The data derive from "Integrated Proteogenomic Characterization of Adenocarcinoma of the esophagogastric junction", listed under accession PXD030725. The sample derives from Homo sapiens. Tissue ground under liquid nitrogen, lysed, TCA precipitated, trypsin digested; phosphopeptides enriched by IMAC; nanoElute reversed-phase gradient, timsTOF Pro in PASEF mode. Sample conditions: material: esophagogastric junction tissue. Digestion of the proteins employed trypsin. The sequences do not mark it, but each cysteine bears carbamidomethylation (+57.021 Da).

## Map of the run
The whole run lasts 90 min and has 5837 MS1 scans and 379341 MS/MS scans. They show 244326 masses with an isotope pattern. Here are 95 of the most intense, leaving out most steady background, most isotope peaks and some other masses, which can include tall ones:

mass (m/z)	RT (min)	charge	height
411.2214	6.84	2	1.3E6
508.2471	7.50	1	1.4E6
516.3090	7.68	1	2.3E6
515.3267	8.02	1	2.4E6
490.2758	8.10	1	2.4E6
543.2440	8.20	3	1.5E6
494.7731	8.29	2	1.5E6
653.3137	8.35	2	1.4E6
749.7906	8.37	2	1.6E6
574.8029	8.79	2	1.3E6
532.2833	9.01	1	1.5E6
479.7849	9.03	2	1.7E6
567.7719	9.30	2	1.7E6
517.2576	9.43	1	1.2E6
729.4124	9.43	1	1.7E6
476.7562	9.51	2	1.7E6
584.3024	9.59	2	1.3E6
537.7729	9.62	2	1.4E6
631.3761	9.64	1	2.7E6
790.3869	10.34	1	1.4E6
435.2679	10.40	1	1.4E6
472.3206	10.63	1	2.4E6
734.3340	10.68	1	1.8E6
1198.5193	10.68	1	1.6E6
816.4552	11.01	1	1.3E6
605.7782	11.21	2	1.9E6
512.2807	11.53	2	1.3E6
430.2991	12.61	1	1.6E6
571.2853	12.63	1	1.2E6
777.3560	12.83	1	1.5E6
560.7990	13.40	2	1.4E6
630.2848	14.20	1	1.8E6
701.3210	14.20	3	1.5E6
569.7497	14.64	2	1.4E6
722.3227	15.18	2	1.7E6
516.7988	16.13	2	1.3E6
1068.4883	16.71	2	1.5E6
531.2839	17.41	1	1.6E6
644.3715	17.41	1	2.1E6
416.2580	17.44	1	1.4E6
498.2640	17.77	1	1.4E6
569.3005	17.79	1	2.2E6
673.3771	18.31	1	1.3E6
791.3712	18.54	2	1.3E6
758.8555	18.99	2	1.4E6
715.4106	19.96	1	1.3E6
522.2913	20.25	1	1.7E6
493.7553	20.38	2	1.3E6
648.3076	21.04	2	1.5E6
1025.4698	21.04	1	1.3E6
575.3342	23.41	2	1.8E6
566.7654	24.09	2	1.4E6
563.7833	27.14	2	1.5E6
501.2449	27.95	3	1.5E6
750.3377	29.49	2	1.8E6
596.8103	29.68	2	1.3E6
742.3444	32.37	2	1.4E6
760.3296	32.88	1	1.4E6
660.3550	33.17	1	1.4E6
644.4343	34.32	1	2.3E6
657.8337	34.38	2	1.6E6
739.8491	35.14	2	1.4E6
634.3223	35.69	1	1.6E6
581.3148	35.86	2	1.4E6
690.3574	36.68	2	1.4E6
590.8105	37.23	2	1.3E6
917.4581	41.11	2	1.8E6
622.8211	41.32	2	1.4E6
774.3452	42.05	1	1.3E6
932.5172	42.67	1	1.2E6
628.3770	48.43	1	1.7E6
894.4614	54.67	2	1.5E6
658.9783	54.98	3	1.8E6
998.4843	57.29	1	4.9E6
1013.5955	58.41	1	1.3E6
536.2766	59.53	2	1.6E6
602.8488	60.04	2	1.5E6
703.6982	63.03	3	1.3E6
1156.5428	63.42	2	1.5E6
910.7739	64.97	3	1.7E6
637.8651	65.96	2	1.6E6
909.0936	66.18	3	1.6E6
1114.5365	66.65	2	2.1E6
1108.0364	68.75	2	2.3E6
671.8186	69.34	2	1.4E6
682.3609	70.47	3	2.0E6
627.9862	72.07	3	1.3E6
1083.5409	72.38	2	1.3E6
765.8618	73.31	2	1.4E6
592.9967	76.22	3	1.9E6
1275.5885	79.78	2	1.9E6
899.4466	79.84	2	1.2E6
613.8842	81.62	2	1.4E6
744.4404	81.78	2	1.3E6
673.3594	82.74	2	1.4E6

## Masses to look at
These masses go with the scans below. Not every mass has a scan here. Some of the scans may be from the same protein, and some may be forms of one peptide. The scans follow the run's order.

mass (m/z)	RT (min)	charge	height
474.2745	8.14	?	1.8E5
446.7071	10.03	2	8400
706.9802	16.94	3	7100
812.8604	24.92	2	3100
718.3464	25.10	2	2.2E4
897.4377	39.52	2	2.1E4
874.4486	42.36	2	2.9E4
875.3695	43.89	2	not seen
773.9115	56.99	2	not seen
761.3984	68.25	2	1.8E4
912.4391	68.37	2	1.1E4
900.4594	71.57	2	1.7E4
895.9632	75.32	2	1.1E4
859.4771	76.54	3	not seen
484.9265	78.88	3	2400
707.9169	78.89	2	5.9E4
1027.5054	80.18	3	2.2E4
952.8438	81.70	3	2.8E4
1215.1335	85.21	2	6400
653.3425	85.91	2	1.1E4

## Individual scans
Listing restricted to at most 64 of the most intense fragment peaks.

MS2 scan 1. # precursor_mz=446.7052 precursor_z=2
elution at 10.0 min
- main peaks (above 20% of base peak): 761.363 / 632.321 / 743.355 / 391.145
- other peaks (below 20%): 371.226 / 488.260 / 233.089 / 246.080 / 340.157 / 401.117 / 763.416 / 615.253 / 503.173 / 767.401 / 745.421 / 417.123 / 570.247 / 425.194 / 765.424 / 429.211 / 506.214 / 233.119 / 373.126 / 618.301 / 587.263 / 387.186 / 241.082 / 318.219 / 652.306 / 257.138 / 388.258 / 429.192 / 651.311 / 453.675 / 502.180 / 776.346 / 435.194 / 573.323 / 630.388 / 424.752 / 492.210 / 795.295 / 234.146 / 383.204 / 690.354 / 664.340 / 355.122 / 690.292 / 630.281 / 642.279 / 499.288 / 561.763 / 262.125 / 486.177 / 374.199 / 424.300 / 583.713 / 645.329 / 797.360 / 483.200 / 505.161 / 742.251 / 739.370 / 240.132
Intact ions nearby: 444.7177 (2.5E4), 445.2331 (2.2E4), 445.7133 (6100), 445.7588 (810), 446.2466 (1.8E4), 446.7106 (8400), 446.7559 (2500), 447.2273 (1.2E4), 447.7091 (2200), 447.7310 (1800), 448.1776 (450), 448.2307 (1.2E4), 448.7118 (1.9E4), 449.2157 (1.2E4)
Candidate sequences:
- MEDEQLK | 80%
- other | 20%
Source protein: Copper chaperone for superoxide dismutase (CCS, O14618), if the peptide is right
Peak assignments:
y6: 761.363
y5: 632.321
y6-H2O: 743.355
y3-NH3: 371.226
y3: 388.258
int(EDEQ): 502.180
y4-H2O: 499.288
b4: 505.161

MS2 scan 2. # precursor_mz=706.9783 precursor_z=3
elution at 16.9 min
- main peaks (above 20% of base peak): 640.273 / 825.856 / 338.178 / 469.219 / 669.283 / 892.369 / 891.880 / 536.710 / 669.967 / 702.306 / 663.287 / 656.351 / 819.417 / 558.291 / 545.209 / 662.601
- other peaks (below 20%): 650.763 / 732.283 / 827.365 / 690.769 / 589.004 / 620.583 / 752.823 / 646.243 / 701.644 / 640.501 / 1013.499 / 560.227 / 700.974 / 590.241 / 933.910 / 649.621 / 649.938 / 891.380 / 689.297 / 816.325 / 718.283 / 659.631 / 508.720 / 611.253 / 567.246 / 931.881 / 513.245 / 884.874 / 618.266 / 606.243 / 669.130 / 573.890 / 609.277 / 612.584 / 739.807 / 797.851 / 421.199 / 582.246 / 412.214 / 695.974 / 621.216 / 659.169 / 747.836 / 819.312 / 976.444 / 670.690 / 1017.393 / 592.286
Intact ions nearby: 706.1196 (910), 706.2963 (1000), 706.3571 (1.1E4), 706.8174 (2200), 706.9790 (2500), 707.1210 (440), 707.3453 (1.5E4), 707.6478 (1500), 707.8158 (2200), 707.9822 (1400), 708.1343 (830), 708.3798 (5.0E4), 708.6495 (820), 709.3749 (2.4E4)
Candidate sequences:
- ISHMGTSTMCGHYVCHIK | 65%
- other | 35%
Source protein: Ubiquitin carboxyl-terminal hydrolase 5 (USP5, P45974), if the peptide is right
Peak assignments:
y16+++: 640.273
y14++: 825.856
b3: 338.178
b4: 469.219
y17+++: 669.283
y5: 656.351
y6: 819.417
b12++: 650.763
b13++: 732.283
y8: 1013.499
int(HYVC): 560.227
precursor-H2O+++: 700.974
y15++: 891.380
b6-H2O: 609.277
b11++: 582.246

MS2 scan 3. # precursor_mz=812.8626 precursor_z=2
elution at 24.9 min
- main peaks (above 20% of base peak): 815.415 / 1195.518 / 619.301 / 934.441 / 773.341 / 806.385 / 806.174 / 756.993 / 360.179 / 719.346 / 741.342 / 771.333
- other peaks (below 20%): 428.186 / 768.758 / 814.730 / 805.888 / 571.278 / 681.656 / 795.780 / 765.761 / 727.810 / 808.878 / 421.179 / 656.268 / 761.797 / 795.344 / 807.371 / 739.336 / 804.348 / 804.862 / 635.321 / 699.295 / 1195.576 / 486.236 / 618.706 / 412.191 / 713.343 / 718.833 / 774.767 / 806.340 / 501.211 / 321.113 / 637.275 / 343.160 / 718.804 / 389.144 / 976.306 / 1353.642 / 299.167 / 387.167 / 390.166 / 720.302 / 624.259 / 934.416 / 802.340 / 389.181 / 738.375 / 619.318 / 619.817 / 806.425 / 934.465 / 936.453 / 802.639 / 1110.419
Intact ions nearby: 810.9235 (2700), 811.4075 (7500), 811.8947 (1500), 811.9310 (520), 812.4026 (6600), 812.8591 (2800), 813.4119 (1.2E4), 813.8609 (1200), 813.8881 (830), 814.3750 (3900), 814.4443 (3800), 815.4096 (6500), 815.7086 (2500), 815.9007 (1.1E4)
Candidate sequences:
- AVQMTCQSCVDAVR | 90%
Source protein: Copper chaperone for superoxide dismutase (CCS, O14618)
Peak assignments:
y10: 1195.518
y8: 934.441
y7: 806.385
y6: 719.346
y12++: 727.810
precursor-NH3++: 804.348
y12-H2O++: 718.804
b3: 299.167

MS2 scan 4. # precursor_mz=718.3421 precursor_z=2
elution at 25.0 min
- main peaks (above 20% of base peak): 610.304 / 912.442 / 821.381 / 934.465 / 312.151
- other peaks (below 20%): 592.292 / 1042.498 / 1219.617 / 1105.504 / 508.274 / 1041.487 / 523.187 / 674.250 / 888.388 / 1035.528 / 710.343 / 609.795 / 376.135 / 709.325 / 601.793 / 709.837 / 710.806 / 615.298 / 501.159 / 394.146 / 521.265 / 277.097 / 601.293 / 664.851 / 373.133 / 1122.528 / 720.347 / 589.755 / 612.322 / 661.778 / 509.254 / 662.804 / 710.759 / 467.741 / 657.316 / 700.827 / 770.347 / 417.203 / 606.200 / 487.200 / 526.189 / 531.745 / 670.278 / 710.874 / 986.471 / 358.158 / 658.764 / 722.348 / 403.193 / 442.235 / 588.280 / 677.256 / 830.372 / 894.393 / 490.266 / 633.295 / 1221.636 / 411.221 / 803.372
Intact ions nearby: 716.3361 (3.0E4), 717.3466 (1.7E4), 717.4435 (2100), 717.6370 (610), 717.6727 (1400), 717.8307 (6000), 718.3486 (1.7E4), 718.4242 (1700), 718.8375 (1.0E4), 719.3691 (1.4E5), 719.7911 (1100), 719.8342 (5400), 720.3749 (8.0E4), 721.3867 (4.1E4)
Candidate sequences:
- TDPSTLTEEEVSK | 90%
Source protein: Monofunctional C1-tetrahydrofolate synthase, mitochondrial (MTHFD1L, Q6UB35)
Peak assignments:
y11++: 610.304
y7: 821.381
y8: 934.465
y11: 1219.617
y10-NH3: 1105.504
y9: 1035.528
precursor-NH3++ isotope: 710.343
precursor-H2O++: 709.325
y11-NH3++: 601.793
precursor-NH3++: 709.837
b6: 615.298
y11-H2O++: 601.293
y6: 720.347
y9-H2O++: 509.254
y8++: 467.741
int(EEEV): 487.200
y7-H2O: 803.372

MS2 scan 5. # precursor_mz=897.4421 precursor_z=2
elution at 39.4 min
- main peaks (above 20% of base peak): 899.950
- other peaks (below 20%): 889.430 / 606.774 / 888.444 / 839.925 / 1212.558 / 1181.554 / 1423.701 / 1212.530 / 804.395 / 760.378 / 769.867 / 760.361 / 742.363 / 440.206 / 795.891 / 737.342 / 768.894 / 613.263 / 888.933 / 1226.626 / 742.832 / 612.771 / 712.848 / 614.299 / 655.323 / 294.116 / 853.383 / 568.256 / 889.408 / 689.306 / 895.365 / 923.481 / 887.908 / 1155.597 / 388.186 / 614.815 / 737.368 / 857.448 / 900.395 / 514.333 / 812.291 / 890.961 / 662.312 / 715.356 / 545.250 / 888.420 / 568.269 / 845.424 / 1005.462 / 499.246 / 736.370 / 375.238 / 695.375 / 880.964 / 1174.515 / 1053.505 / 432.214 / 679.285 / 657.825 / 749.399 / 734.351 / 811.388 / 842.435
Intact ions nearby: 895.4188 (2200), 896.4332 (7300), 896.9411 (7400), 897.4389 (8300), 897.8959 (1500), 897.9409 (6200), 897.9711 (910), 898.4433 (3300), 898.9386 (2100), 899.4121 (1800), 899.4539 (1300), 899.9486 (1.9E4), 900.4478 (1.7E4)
Candidate sequences:
- DAALNKEELLEYEEK | 99%
Source protein: Ubiquitin carboxyl-terminal hydrolase 5 (USP5, P45974)
Peak assignments:
precursor-H2O++: 888.444
y14++: 839.925
y9: 1181.554
y11: 1423.701
y12-NH3++: 760.378
b7: 742.363
y13-NH3++: 795.891
y12++: 768.894
precursor-NH3++: 888.933
b11: 1226.626
y10++: 655.323
y4: 568.256
y7: 923.481
y5-H2O: 679.285

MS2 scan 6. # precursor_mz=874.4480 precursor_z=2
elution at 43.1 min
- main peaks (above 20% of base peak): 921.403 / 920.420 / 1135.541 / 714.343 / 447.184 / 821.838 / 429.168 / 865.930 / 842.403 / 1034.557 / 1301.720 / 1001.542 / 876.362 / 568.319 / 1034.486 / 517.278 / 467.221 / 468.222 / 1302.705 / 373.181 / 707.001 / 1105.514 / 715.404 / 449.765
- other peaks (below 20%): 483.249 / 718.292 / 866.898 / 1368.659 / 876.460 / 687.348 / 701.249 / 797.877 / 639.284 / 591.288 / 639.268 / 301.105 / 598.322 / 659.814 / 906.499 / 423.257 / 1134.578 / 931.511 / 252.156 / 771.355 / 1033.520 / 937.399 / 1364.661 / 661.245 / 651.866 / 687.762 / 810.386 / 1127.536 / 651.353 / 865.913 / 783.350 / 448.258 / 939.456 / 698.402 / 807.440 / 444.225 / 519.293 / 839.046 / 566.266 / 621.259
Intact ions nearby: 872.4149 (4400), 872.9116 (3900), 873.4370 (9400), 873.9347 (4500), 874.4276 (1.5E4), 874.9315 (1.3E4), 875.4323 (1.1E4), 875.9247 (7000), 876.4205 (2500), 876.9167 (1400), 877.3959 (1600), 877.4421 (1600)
Candidate sequences:
- TGNSSPGIGAVYLANQAK | 90%
Source protein: Receptor-transporting protein 4 (RTP4, Q96DX8)
Peak assignments:
b8: 714.343
b5: 447.184
b5-H2O: 429.168
precursor-NH3++: 865.930
b10: 842.403
y10: 1034.557
y13: 1301.720
y8: 906.499
b9: 771.355
y13++: 651.353
y7: 807.440

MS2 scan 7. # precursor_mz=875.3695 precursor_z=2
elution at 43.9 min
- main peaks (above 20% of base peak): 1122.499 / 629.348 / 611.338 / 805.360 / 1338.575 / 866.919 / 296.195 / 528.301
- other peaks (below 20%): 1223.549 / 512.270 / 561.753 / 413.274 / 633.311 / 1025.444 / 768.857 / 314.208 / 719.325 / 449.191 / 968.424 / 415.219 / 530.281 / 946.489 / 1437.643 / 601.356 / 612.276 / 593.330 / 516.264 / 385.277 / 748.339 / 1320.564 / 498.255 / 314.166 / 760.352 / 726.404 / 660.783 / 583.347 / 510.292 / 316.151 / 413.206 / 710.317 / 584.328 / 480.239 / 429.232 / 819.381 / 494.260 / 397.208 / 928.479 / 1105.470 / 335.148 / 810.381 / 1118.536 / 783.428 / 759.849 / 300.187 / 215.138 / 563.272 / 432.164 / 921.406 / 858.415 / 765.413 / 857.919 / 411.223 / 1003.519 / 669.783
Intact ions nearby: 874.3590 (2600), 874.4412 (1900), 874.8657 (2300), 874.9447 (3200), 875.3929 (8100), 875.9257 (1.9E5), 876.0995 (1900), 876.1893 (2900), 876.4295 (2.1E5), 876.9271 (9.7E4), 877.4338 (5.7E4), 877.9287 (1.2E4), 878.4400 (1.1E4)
Candidate sequences:
- [Gln->pyro-Glu]-QICSCDGLTIWEER | 60%
- other | 40%
Source protein: Copper chaperone for superoxide dismutase (CCS, O14618), if the peptide is right
Peak assignments:
y7: 946.489
y7-H2O: 928.479
y9: 1118.536
y8: 1003.519
Probably co-isolated: LTVVDTPGYGDAINCR (2+), giving b2 215.138, b3 314.208, y2 335.148, b4 413.274, y3 449.191, b5 528.301, b6 629.348, y5 633.311, b7 726.404, y6 748.339, b8 783.428, y7 805.360, y8 968.424, y9 1025.444, y10 1122.499, y11 1223.549, y12 1338.575, y13 1437.643

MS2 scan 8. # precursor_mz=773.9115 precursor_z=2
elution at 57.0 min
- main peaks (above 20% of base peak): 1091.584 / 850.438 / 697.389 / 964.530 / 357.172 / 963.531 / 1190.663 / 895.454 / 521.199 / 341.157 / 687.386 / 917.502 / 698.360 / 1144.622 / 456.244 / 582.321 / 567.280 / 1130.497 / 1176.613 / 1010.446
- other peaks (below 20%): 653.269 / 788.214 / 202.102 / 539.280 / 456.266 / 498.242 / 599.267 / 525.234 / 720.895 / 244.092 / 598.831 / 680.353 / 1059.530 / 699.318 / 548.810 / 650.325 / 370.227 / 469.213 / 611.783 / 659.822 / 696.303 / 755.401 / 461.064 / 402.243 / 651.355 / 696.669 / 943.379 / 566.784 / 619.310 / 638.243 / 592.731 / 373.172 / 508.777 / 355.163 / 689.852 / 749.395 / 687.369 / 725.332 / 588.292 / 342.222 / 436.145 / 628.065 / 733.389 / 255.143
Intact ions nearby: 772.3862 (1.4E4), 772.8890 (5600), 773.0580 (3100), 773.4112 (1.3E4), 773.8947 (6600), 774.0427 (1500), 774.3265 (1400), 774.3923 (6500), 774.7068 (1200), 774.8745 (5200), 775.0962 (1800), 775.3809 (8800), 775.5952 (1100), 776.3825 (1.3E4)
Candidate sequences:
- NELVQLYQVGEVR | 99%
Source protein: Beta-1,4-glucuronyltransferase 1 (B4GAT1, O43505)
Peak assignments:
y9: 1091.584
y7: 850.438
b6: 697.389
y8 isotope: 964.530
b3: 357.172
y8: 963.531
y10: 1190.663
y6: 687.386
b10: 1144.622
b4: 456.244
b5-NH3: 567.280
b2: 244.092
b6-NH3: 680.353

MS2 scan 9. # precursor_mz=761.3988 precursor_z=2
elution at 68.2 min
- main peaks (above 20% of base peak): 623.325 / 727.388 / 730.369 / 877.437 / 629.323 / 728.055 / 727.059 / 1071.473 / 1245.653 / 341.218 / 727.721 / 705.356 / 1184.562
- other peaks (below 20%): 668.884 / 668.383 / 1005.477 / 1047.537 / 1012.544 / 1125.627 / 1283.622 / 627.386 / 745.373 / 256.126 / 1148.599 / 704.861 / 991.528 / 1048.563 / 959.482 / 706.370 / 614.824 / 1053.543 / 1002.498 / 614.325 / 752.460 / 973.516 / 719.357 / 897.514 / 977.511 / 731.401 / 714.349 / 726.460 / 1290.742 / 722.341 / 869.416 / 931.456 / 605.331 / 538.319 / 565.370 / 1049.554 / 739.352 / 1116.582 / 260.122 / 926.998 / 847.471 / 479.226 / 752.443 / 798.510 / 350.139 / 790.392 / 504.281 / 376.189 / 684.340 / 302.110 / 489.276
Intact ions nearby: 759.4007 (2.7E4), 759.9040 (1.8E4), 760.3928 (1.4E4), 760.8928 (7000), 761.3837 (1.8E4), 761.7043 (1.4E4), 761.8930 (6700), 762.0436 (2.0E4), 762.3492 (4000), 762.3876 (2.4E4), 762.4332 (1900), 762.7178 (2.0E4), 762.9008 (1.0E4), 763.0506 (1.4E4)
Candidate sequences:
- IYPTGLFTPELDR | 99%
Source protein: Cytochrome b5 reductase 4 (CYB5R4, Q7L1T6)
Peak assignments:
y11++: 623.325
y6: 730.369
y7: 877.437
y5: 629.323
y11: 1245.653
y9: 1047.537
int(PTG): 256.126
y10: 1148.599
y12++: 704.861
y11-NH3++: 614.824
y11-H2O++: 614.325
y8-NH3: 973.516

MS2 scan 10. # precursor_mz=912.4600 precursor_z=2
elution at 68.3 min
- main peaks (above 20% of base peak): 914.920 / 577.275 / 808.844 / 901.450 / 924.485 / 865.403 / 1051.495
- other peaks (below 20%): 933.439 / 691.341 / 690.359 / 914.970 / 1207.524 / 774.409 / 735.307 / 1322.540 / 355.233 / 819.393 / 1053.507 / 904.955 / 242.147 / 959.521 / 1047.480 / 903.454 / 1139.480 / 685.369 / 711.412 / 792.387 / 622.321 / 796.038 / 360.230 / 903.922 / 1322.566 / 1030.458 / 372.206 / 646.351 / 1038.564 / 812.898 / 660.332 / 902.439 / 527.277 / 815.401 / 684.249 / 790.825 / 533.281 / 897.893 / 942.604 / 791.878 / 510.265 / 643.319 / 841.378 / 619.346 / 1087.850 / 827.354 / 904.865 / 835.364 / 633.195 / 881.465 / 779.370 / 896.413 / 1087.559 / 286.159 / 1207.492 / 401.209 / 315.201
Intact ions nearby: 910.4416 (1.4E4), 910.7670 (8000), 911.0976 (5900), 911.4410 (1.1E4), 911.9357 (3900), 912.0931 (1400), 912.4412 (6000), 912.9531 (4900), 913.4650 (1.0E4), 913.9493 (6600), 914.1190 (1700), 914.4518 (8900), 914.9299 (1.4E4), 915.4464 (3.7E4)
Candidate sequences:
- LQIGDFVSVSSPEGNFK | 90%
Source protein: Cytochrome b5 reductase 4 (CYB5R4, Q7L1T6)
Peak assignments:
y8: 865.403
y10: 1051.495
y6: 691.341
b3: 355.233
b2: 242.147
b9: 959.521
precursor-H2O++: 903.454
y15++ isotope: 792.387
b5: 527.277
y15++: 791.878
b5-NH3: 510.265

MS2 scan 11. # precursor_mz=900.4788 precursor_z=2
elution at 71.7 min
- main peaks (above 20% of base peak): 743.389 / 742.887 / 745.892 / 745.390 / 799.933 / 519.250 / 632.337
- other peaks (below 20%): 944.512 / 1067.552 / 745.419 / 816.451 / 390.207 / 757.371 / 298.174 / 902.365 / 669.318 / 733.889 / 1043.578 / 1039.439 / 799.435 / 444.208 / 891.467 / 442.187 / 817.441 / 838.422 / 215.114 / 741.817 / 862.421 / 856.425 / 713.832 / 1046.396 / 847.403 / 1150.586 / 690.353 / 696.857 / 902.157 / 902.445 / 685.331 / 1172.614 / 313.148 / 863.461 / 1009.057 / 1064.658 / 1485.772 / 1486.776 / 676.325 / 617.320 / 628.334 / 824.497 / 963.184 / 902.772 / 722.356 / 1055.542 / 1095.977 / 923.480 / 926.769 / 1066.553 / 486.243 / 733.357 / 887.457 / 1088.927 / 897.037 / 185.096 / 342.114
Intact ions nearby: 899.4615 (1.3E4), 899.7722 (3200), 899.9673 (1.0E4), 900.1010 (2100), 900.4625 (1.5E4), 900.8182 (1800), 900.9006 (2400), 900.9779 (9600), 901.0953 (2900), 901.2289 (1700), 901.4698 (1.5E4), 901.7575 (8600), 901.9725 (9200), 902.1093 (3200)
Candidate sequences:
- TTLPSQEVQALLEGTGR | 99%
Source protein: Copper chaperone for superoxide dismutase (CCS, O14618)
Peak assignments:
y14++ isotope: 743.389
y14++: 742.887
y5: 519.250
y6: 632.337
y9: 944.512
y7: 745.419
y8: 816.451
y4: 390.207
b7: 757.371
b3-H2O: 298.174
int(PSQEVQ): 669.318
y14-H2O++: 733.889
y10: 1043.578
y15++: 799.435
int(SQEV): 444.208
precursor-H2O++: 891.467
b8-H2O: 838.422
y2-NH3: 215.114
b8: 856.425
y11: 1172.614
int(PSQ): 313.148
b6: 628.334
b10: 1055.542

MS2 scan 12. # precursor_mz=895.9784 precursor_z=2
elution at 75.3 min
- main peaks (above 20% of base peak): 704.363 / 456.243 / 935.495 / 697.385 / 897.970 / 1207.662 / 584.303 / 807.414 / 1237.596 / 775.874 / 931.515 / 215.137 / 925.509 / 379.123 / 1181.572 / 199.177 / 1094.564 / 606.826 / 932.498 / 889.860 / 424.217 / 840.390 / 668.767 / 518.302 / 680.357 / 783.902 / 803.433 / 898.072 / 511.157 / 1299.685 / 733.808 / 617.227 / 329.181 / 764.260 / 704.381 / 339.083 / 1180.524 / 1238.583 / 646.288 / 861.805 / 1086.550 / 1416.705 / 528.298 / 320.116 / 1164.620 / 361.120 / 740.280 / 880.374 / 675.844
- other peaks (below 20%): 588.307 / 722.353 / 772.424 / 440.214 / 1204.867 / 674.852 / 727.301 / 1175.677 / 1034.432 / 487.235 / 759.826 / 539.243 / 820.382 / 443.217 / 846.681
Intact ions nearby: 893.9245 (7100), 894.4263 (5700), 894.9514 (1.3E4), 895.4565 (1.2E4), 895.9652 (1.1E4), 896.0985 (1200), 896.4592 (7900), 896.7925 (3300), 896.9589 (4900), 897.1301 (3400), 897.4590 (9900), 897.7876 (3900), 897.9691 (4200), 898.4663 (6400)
Compared with scan 8, the neutral mass is about 244.13 Da heavier. Recurring here: that scan's b4 and b6. Shifted by that mass: that scan's y6 to 931.515 (y8 here), y7 to 1094.564 (y9 here), y8 to 1207.662 (y10 here).
Candidate sequences:
- NELVQLYQVGEVRPF | 99%
Source protein: Beta-1,4-glucuronyltransferase 1 (B4GAT1, O43505)
Peak assignments:
b4: 456.243
b6: 697.385
y10: 1207.662
b5: 584.303
y8: 931.515
y9: 1094.564
y4: 518.302
b6-NH3: 680.357
y7: 803.433
a3: 329.181
y6: 704.381

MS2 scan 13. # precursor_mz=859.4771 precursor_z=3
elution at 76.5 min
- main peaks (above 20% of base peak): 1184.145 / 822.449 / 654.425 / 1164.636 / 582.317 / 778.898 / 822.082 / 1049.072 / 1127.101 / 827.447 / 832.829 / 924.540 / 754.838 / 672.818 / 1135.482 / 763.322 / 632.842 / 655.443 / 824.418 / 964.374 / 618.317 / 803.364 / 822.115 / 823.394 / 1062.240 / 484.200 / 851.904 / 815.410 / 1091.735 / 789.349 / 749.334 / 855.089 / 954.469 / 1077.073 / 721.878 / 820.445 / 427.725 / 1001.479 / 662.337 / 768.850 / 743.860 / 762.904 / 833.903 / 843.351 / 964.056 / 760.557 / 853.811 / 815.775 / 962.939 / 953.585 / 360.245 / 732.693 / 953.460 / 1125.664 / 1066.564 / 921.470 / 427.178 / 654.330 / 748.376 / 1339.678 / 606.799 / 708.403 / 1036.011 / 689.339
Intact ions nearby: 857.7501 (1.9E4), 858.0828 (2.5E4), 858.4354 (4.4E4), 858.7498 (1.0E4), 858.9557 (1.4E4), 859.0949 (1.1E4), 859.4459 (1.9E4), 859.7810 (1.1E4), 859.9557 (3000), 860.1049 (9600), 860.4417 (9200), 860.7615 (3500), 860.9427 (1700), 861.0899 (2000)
Candidate sequences:
- LPITGTEIVKPYTPVSGSLLSEFK | 90%
Source protein: Cytochrome b5 reductase 4 (CYB5R4, Q7L1T6)
Peak assignments:
y11++: 582.317
y21++: 1127.101
b9: 924.540
y12++: 632.842
y14++: 762.904
precursor-NH3+++: 853.811
y10: 1066.564

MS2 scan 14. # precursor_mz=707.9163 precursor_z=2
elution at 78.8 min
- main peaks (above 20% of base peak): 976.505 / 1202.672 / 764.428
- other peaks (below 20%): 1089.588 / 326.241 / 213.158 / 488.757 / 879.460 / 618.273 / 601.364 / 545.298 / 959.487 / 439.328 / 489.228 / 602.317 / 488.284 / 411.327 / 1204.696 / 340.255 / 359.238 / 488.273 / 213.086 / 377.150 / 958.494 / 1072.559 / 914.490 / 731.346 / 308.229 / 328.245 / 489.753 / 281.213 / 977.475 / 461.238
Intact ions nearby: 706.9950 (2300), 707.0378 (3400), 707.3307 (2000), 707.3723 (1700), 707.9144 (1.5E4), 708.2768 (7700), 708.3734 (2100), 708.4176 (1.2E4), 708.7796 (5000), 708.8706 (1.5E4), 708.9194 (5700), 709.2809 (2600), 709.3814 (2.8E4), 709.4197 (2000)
Candidate sequences:
- IVILPDYLEIAR | 99%
Source protein: Ubiquitin carboxyl-terminal hydrolase 5 (USP5, P45974)
Peak assignments:
y8: 976.505
y10: 1202.672
y6: 764.428
y9: 1089.588
b3: 326.241
b2: 213.158
y8++: 488.757
y7: 879.460
int(PDYLE): 618.273
y5: 601.364
y9++: 545.298
y8-NH3: 959.487
b4: 439.328
y4: 488.284
y3: 359.238
int(PD): 213.086
y8-H2O: 958.494
y9-NH3: 1072.559
b3-H2O: 308.229

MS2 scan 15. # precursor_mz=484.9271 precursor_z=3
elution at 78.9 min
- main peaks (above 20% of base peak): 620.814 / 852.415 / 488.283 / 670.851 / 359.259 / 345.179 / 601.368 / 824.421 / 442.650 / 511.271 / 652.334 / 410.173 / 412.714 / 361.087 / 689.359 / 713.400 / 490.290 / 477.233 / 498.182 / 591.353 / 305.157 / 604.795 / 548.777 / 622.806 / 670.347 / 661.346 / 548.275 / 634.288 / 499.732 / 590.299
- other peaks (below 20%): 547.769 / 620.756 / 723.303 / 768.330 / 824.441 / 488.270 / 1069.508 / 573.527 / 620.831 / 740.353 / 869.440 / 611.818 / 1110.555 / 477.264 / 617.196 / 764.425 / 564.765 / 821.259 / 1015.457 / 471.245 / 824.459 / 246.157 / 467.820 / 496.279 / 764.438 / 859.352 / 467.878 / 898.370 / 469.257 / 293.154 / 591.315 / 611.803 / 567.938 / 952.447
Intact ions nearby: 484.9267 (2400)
Compared with scan 14, this peptide measures about 37.94 Da heavier. Recurring here: scan 14's y4, y5 and y6.
Candidate sequences:
- IVILPDYLEIAR plus a calcium ion in place of two protons (+37.947 Da), site not determined | 90%
Source protein: Ubiquitin carboxyl-terminal hydrolase 5 (USP5, P45974)
Peak assignments:
y10++: 620.814
b7: 852.415
y4: 488.283
y5: 601.368
a7: 824.421
b6: 689.359
y11++: 670.347
y11-H2O++: 661.346
y10-H2O++: 611.818
y6: 764.425
y2: 246.157

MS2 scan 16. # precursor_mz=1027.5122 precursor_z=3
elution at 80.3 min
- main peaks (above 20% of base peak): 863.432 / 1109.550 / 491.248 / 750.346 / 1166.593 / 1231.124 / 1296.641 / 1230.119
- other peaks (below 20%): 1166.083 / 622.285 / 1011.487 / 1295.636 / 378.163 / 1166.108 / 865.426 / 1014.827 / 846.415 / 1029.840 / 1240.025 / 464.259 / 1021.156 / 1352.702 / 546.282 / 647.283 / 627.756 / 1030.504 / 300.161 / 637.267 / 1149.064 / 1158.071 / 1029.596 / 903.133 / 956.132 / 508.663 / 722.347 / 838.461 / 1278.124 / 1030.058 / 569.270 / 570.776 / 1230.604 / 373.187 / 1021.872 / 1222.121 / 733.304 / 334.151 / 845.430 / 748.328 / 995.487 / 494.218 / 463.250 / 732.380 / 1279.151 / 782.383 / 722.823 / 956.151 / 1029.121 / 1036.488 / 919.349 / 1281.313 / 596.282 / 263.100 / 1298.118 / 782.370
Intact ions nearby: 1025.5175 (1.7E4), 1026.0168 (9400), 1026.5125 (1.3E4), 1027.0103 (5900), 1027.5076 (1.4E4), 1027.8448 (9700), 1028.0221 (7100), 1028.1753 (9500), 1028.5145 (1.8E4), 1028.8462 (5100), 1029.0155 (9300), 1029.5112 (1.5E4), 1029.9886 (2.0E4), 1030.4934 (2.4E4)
Candidate sequences:
- VDYIMQLPVPMDAALNKEELLEYEEK | 60%
- other | 40%
Source protein: Ubiquitin carboxyl-terminal hydrolase 5 (USP5, P45974), if the peptide is right
Peak assignments:
b7: 863.432
y19++: 1109.550
b4: 491.248
b6: 750.346
y20++ isotope: 1166.593
y21++: 1230.119
y20++: 1166.083
b5: 622.285
y17++: 1011.487
y22++: 1295.636
b3: 378.163
a6: 722.347
int(IMQ): 373.187
a4: 463.250

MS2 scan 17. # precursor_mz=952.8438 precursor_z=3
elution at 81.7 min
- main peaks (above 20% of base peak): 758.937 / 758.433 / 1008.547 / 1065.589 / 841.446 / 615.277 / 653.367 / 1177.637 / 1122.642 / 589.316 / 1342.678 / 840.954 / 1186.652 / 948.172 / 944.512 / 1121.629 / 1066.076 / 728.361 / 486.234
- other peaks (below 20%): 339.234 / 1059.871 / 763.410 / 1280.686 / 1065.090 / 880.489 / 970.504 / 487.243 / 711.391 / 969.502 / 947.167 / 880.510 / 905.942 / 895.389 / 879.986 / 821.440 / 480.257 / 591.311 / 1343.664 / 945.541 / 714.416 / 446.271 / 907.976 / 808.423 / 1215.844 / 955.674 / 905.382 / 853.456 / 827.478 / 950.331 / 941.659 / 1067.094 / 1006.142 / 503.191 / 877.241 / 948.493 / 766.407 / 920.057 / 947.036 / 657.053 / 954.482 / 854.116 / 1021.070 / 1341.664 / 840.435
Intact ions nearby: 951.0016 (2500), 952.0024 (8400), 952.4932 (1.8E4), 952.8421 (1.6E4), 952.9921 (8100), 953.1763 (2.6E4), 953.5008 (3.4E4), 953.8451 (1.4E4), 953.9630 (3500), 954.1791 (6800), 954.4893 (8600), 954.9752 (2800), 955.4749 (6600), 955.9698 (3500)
Candidate sequences:
- IGEWELIQESGVPLKPLFGPGYTGIR | 90%
Source protein: Ubiquitin carboxyl-terminal hydrolase 5 (USP5, P45974)
Peak assignments:
y14++ isotope: 758.937
y14++: 758.433
y19++: 1008.547
b7: 841.446
b5: 615.277
y12++: 653.367
y11: 1177.637
y11++: 589.316
y18++: 944.512
y21++: 1121.629
b6: 728.361
b4: 486.234
y7: 763.410
y20++: 1065.090
b8 isotope: 970.504
b8: 969.502
precursor-NH3+++: 947.167
y4: 446.271
y16-H2O++: 827.478
b12: 1341.664

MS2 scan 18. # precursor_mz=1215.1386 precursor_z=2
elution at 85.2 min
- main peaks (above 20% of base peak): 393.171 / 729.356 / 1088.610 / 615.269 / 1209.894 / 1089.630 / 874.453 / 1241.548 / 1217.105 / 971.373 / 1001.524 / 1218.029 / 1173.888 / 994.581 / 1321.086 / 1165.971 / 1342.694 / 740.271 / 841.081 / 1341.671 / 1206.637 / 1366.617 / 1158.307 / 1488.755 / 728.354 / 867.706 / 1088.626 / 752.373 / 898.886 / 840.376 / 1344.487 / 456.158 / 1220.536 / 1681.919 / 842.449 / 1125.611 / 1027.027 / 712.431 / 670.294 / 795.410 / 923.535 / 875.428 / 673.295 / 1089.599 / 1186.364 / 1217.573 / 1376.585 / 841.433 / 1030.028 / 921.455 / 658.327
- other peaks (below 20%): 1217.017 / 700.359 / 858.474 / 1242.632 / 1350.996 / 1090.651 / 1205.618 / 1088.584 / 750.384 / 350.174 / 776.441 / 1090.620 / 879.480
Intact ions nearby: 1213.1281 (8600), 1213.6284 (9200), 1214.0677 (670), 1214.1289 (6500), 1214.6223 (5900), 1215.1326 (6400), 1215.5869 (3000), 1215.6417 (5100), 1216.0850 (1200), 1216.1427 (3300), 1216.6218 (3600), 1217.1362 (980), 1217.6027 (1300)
Candidate sequences:
- IGEWELIQESGVPLKPLFGPGY | 45%
- other | 55%
Source protein: Ubiquitin carboxyl-terminal hydrolase 5 (USP5, P45974), if the peptide is right
Peak assignments:
y4: 393.171
y10: 1088.610
b5: 615.269
b12: 1341.671
precursor-NH3++: 1206.637
b6: 728.354
y16-H2O++: 842.449
b7: 841.433
a6: 700.359
y7: 750.384

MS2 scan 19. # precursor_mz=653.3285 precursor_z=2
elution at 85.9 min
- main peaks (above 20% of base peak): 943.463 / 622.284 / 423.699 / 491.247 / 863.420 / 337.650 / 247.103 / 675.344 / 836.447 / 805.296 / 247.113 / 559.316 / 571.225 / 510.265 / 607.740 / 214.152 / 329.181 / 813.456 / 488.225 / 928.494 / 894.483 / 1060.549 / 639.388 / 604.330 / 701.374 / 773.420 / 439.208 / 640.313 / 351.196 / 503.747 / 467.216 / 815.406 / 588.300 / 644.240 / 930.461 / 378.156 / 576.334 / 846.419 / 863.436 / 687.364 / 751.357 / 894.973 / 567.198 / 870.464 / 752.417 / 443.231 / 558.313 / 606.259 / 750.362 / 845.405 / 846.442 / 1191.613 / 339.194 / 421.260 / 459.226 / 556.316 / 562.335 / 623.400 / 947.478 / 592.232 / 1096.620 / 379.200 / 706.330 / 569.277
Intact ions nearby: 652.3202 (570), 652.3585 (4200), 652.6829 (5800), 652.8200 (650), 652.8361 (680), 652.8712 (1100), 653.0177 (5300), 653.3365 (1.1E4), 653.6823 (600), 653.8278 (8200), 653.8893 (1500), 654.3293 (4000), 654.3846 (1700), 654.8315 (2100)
Candidate sequences:
- VDYIMQLPVPM | 99%
Source protein: Ubiquitin carboxyl-terminal hydrolase 5 (USP5, P45974)
Peak assignments:
b8-NH3: 943.463
b5: 622.284
b4: 491.247
y2: 247.113
y8: 928.494
y7: 815.406
b7-NH3: 846.419
b7: 863.436
y4: 443.231
b6: 750.362
y5: 556.316

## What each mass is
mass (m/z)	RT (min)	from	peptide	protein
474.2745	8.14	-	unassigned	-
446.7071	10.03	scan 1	MEDEQLK (uncertain)	CCS, if the peptide is right
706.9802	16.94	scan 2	ISHMGTSTMCGHYVCHIK (uncertain)	USP5, if the peptide is right
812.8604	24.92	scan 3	AVQMTCQSCVDAVR	CCS
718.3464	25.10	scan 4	TDPSTLTEEEVSK	MTHFD1L
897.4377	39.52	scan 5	DAALNKEELLEYEEK	USP5
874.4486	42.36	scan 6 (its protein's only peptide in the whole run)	TGNSSPGIGAVYLANQAK	RTP4 (rests on one peptide)
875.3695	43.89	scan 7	[Gln->pyro-Glu]-QICSCDGLTIWEER (uncertain)	CCS, if the peptide is right
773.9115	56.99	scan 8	NELVQLYQVGEVR	B4GAT1
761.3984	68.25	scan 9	IYPTGLFTPELDR	CYB5R4
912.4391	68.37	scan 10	LQIGDFVSVSSPEGNFK	CYB5R4
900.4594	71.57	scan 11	TTLPSQEVQALLEGTGR	CCS
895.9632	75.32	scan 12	NELVQLYQVGEVRPF	B4GAT1
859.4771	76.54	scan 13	LPITGTEIVKPYTPVSGSLLSEFK	CYB5R4
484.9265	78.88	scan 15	IVILPDYLEIAR, carrying a calcium ion in place of two protons (+37.947 Da) at an undetermined site	USP5
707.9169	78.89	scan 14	IVILPDYLEIAR	USP5
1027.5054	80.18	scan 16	VDYIMQLPVPMDAALNKEELLEYEEK (uncertain)	USP5, if the peptide is right
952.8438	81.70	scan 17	IGEWELIQESGVPLKPLFGPGYTGIR	USP5
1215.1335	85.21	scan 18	IGEWELIQESGVPLKPLFGPGY (only a guess)	USP5, if the peptide is right
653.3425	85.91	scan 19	VDYIMQLPVPM	USP5

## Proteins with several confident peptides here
- Scans 3 and 11: 2 peptides of Copper chaperone for superoxide dismutase (CCS, O14618). These scans cover residues 17-30 and 55-71 of its 274 residues. Scans 1 and 7 may belong here too.
- Scans 5, 14, 15, 17 and 19: 4 peptides of Ubiquitin carboxyl-terminal hydrolase 5 (USP5, P45974). These scans cover residues 122-133, 304-329 and 483-508 of its 858 residues. Scans 2, 16 and 18 may belong here too.
- Scans 8 and 12: 2 peptides of Beta-1,4-glucuronyltransferase 1 (B4GAT1, O43505). These scans cover residues 273-287 of its 415 residues.
- Scans 9, 10 and 13: 3 peptides of Cytochrome b5 reductase 4 (CYB5R4, Q7L1T6). These scans cover residues 315-338 and 354-383 of its 521 residues.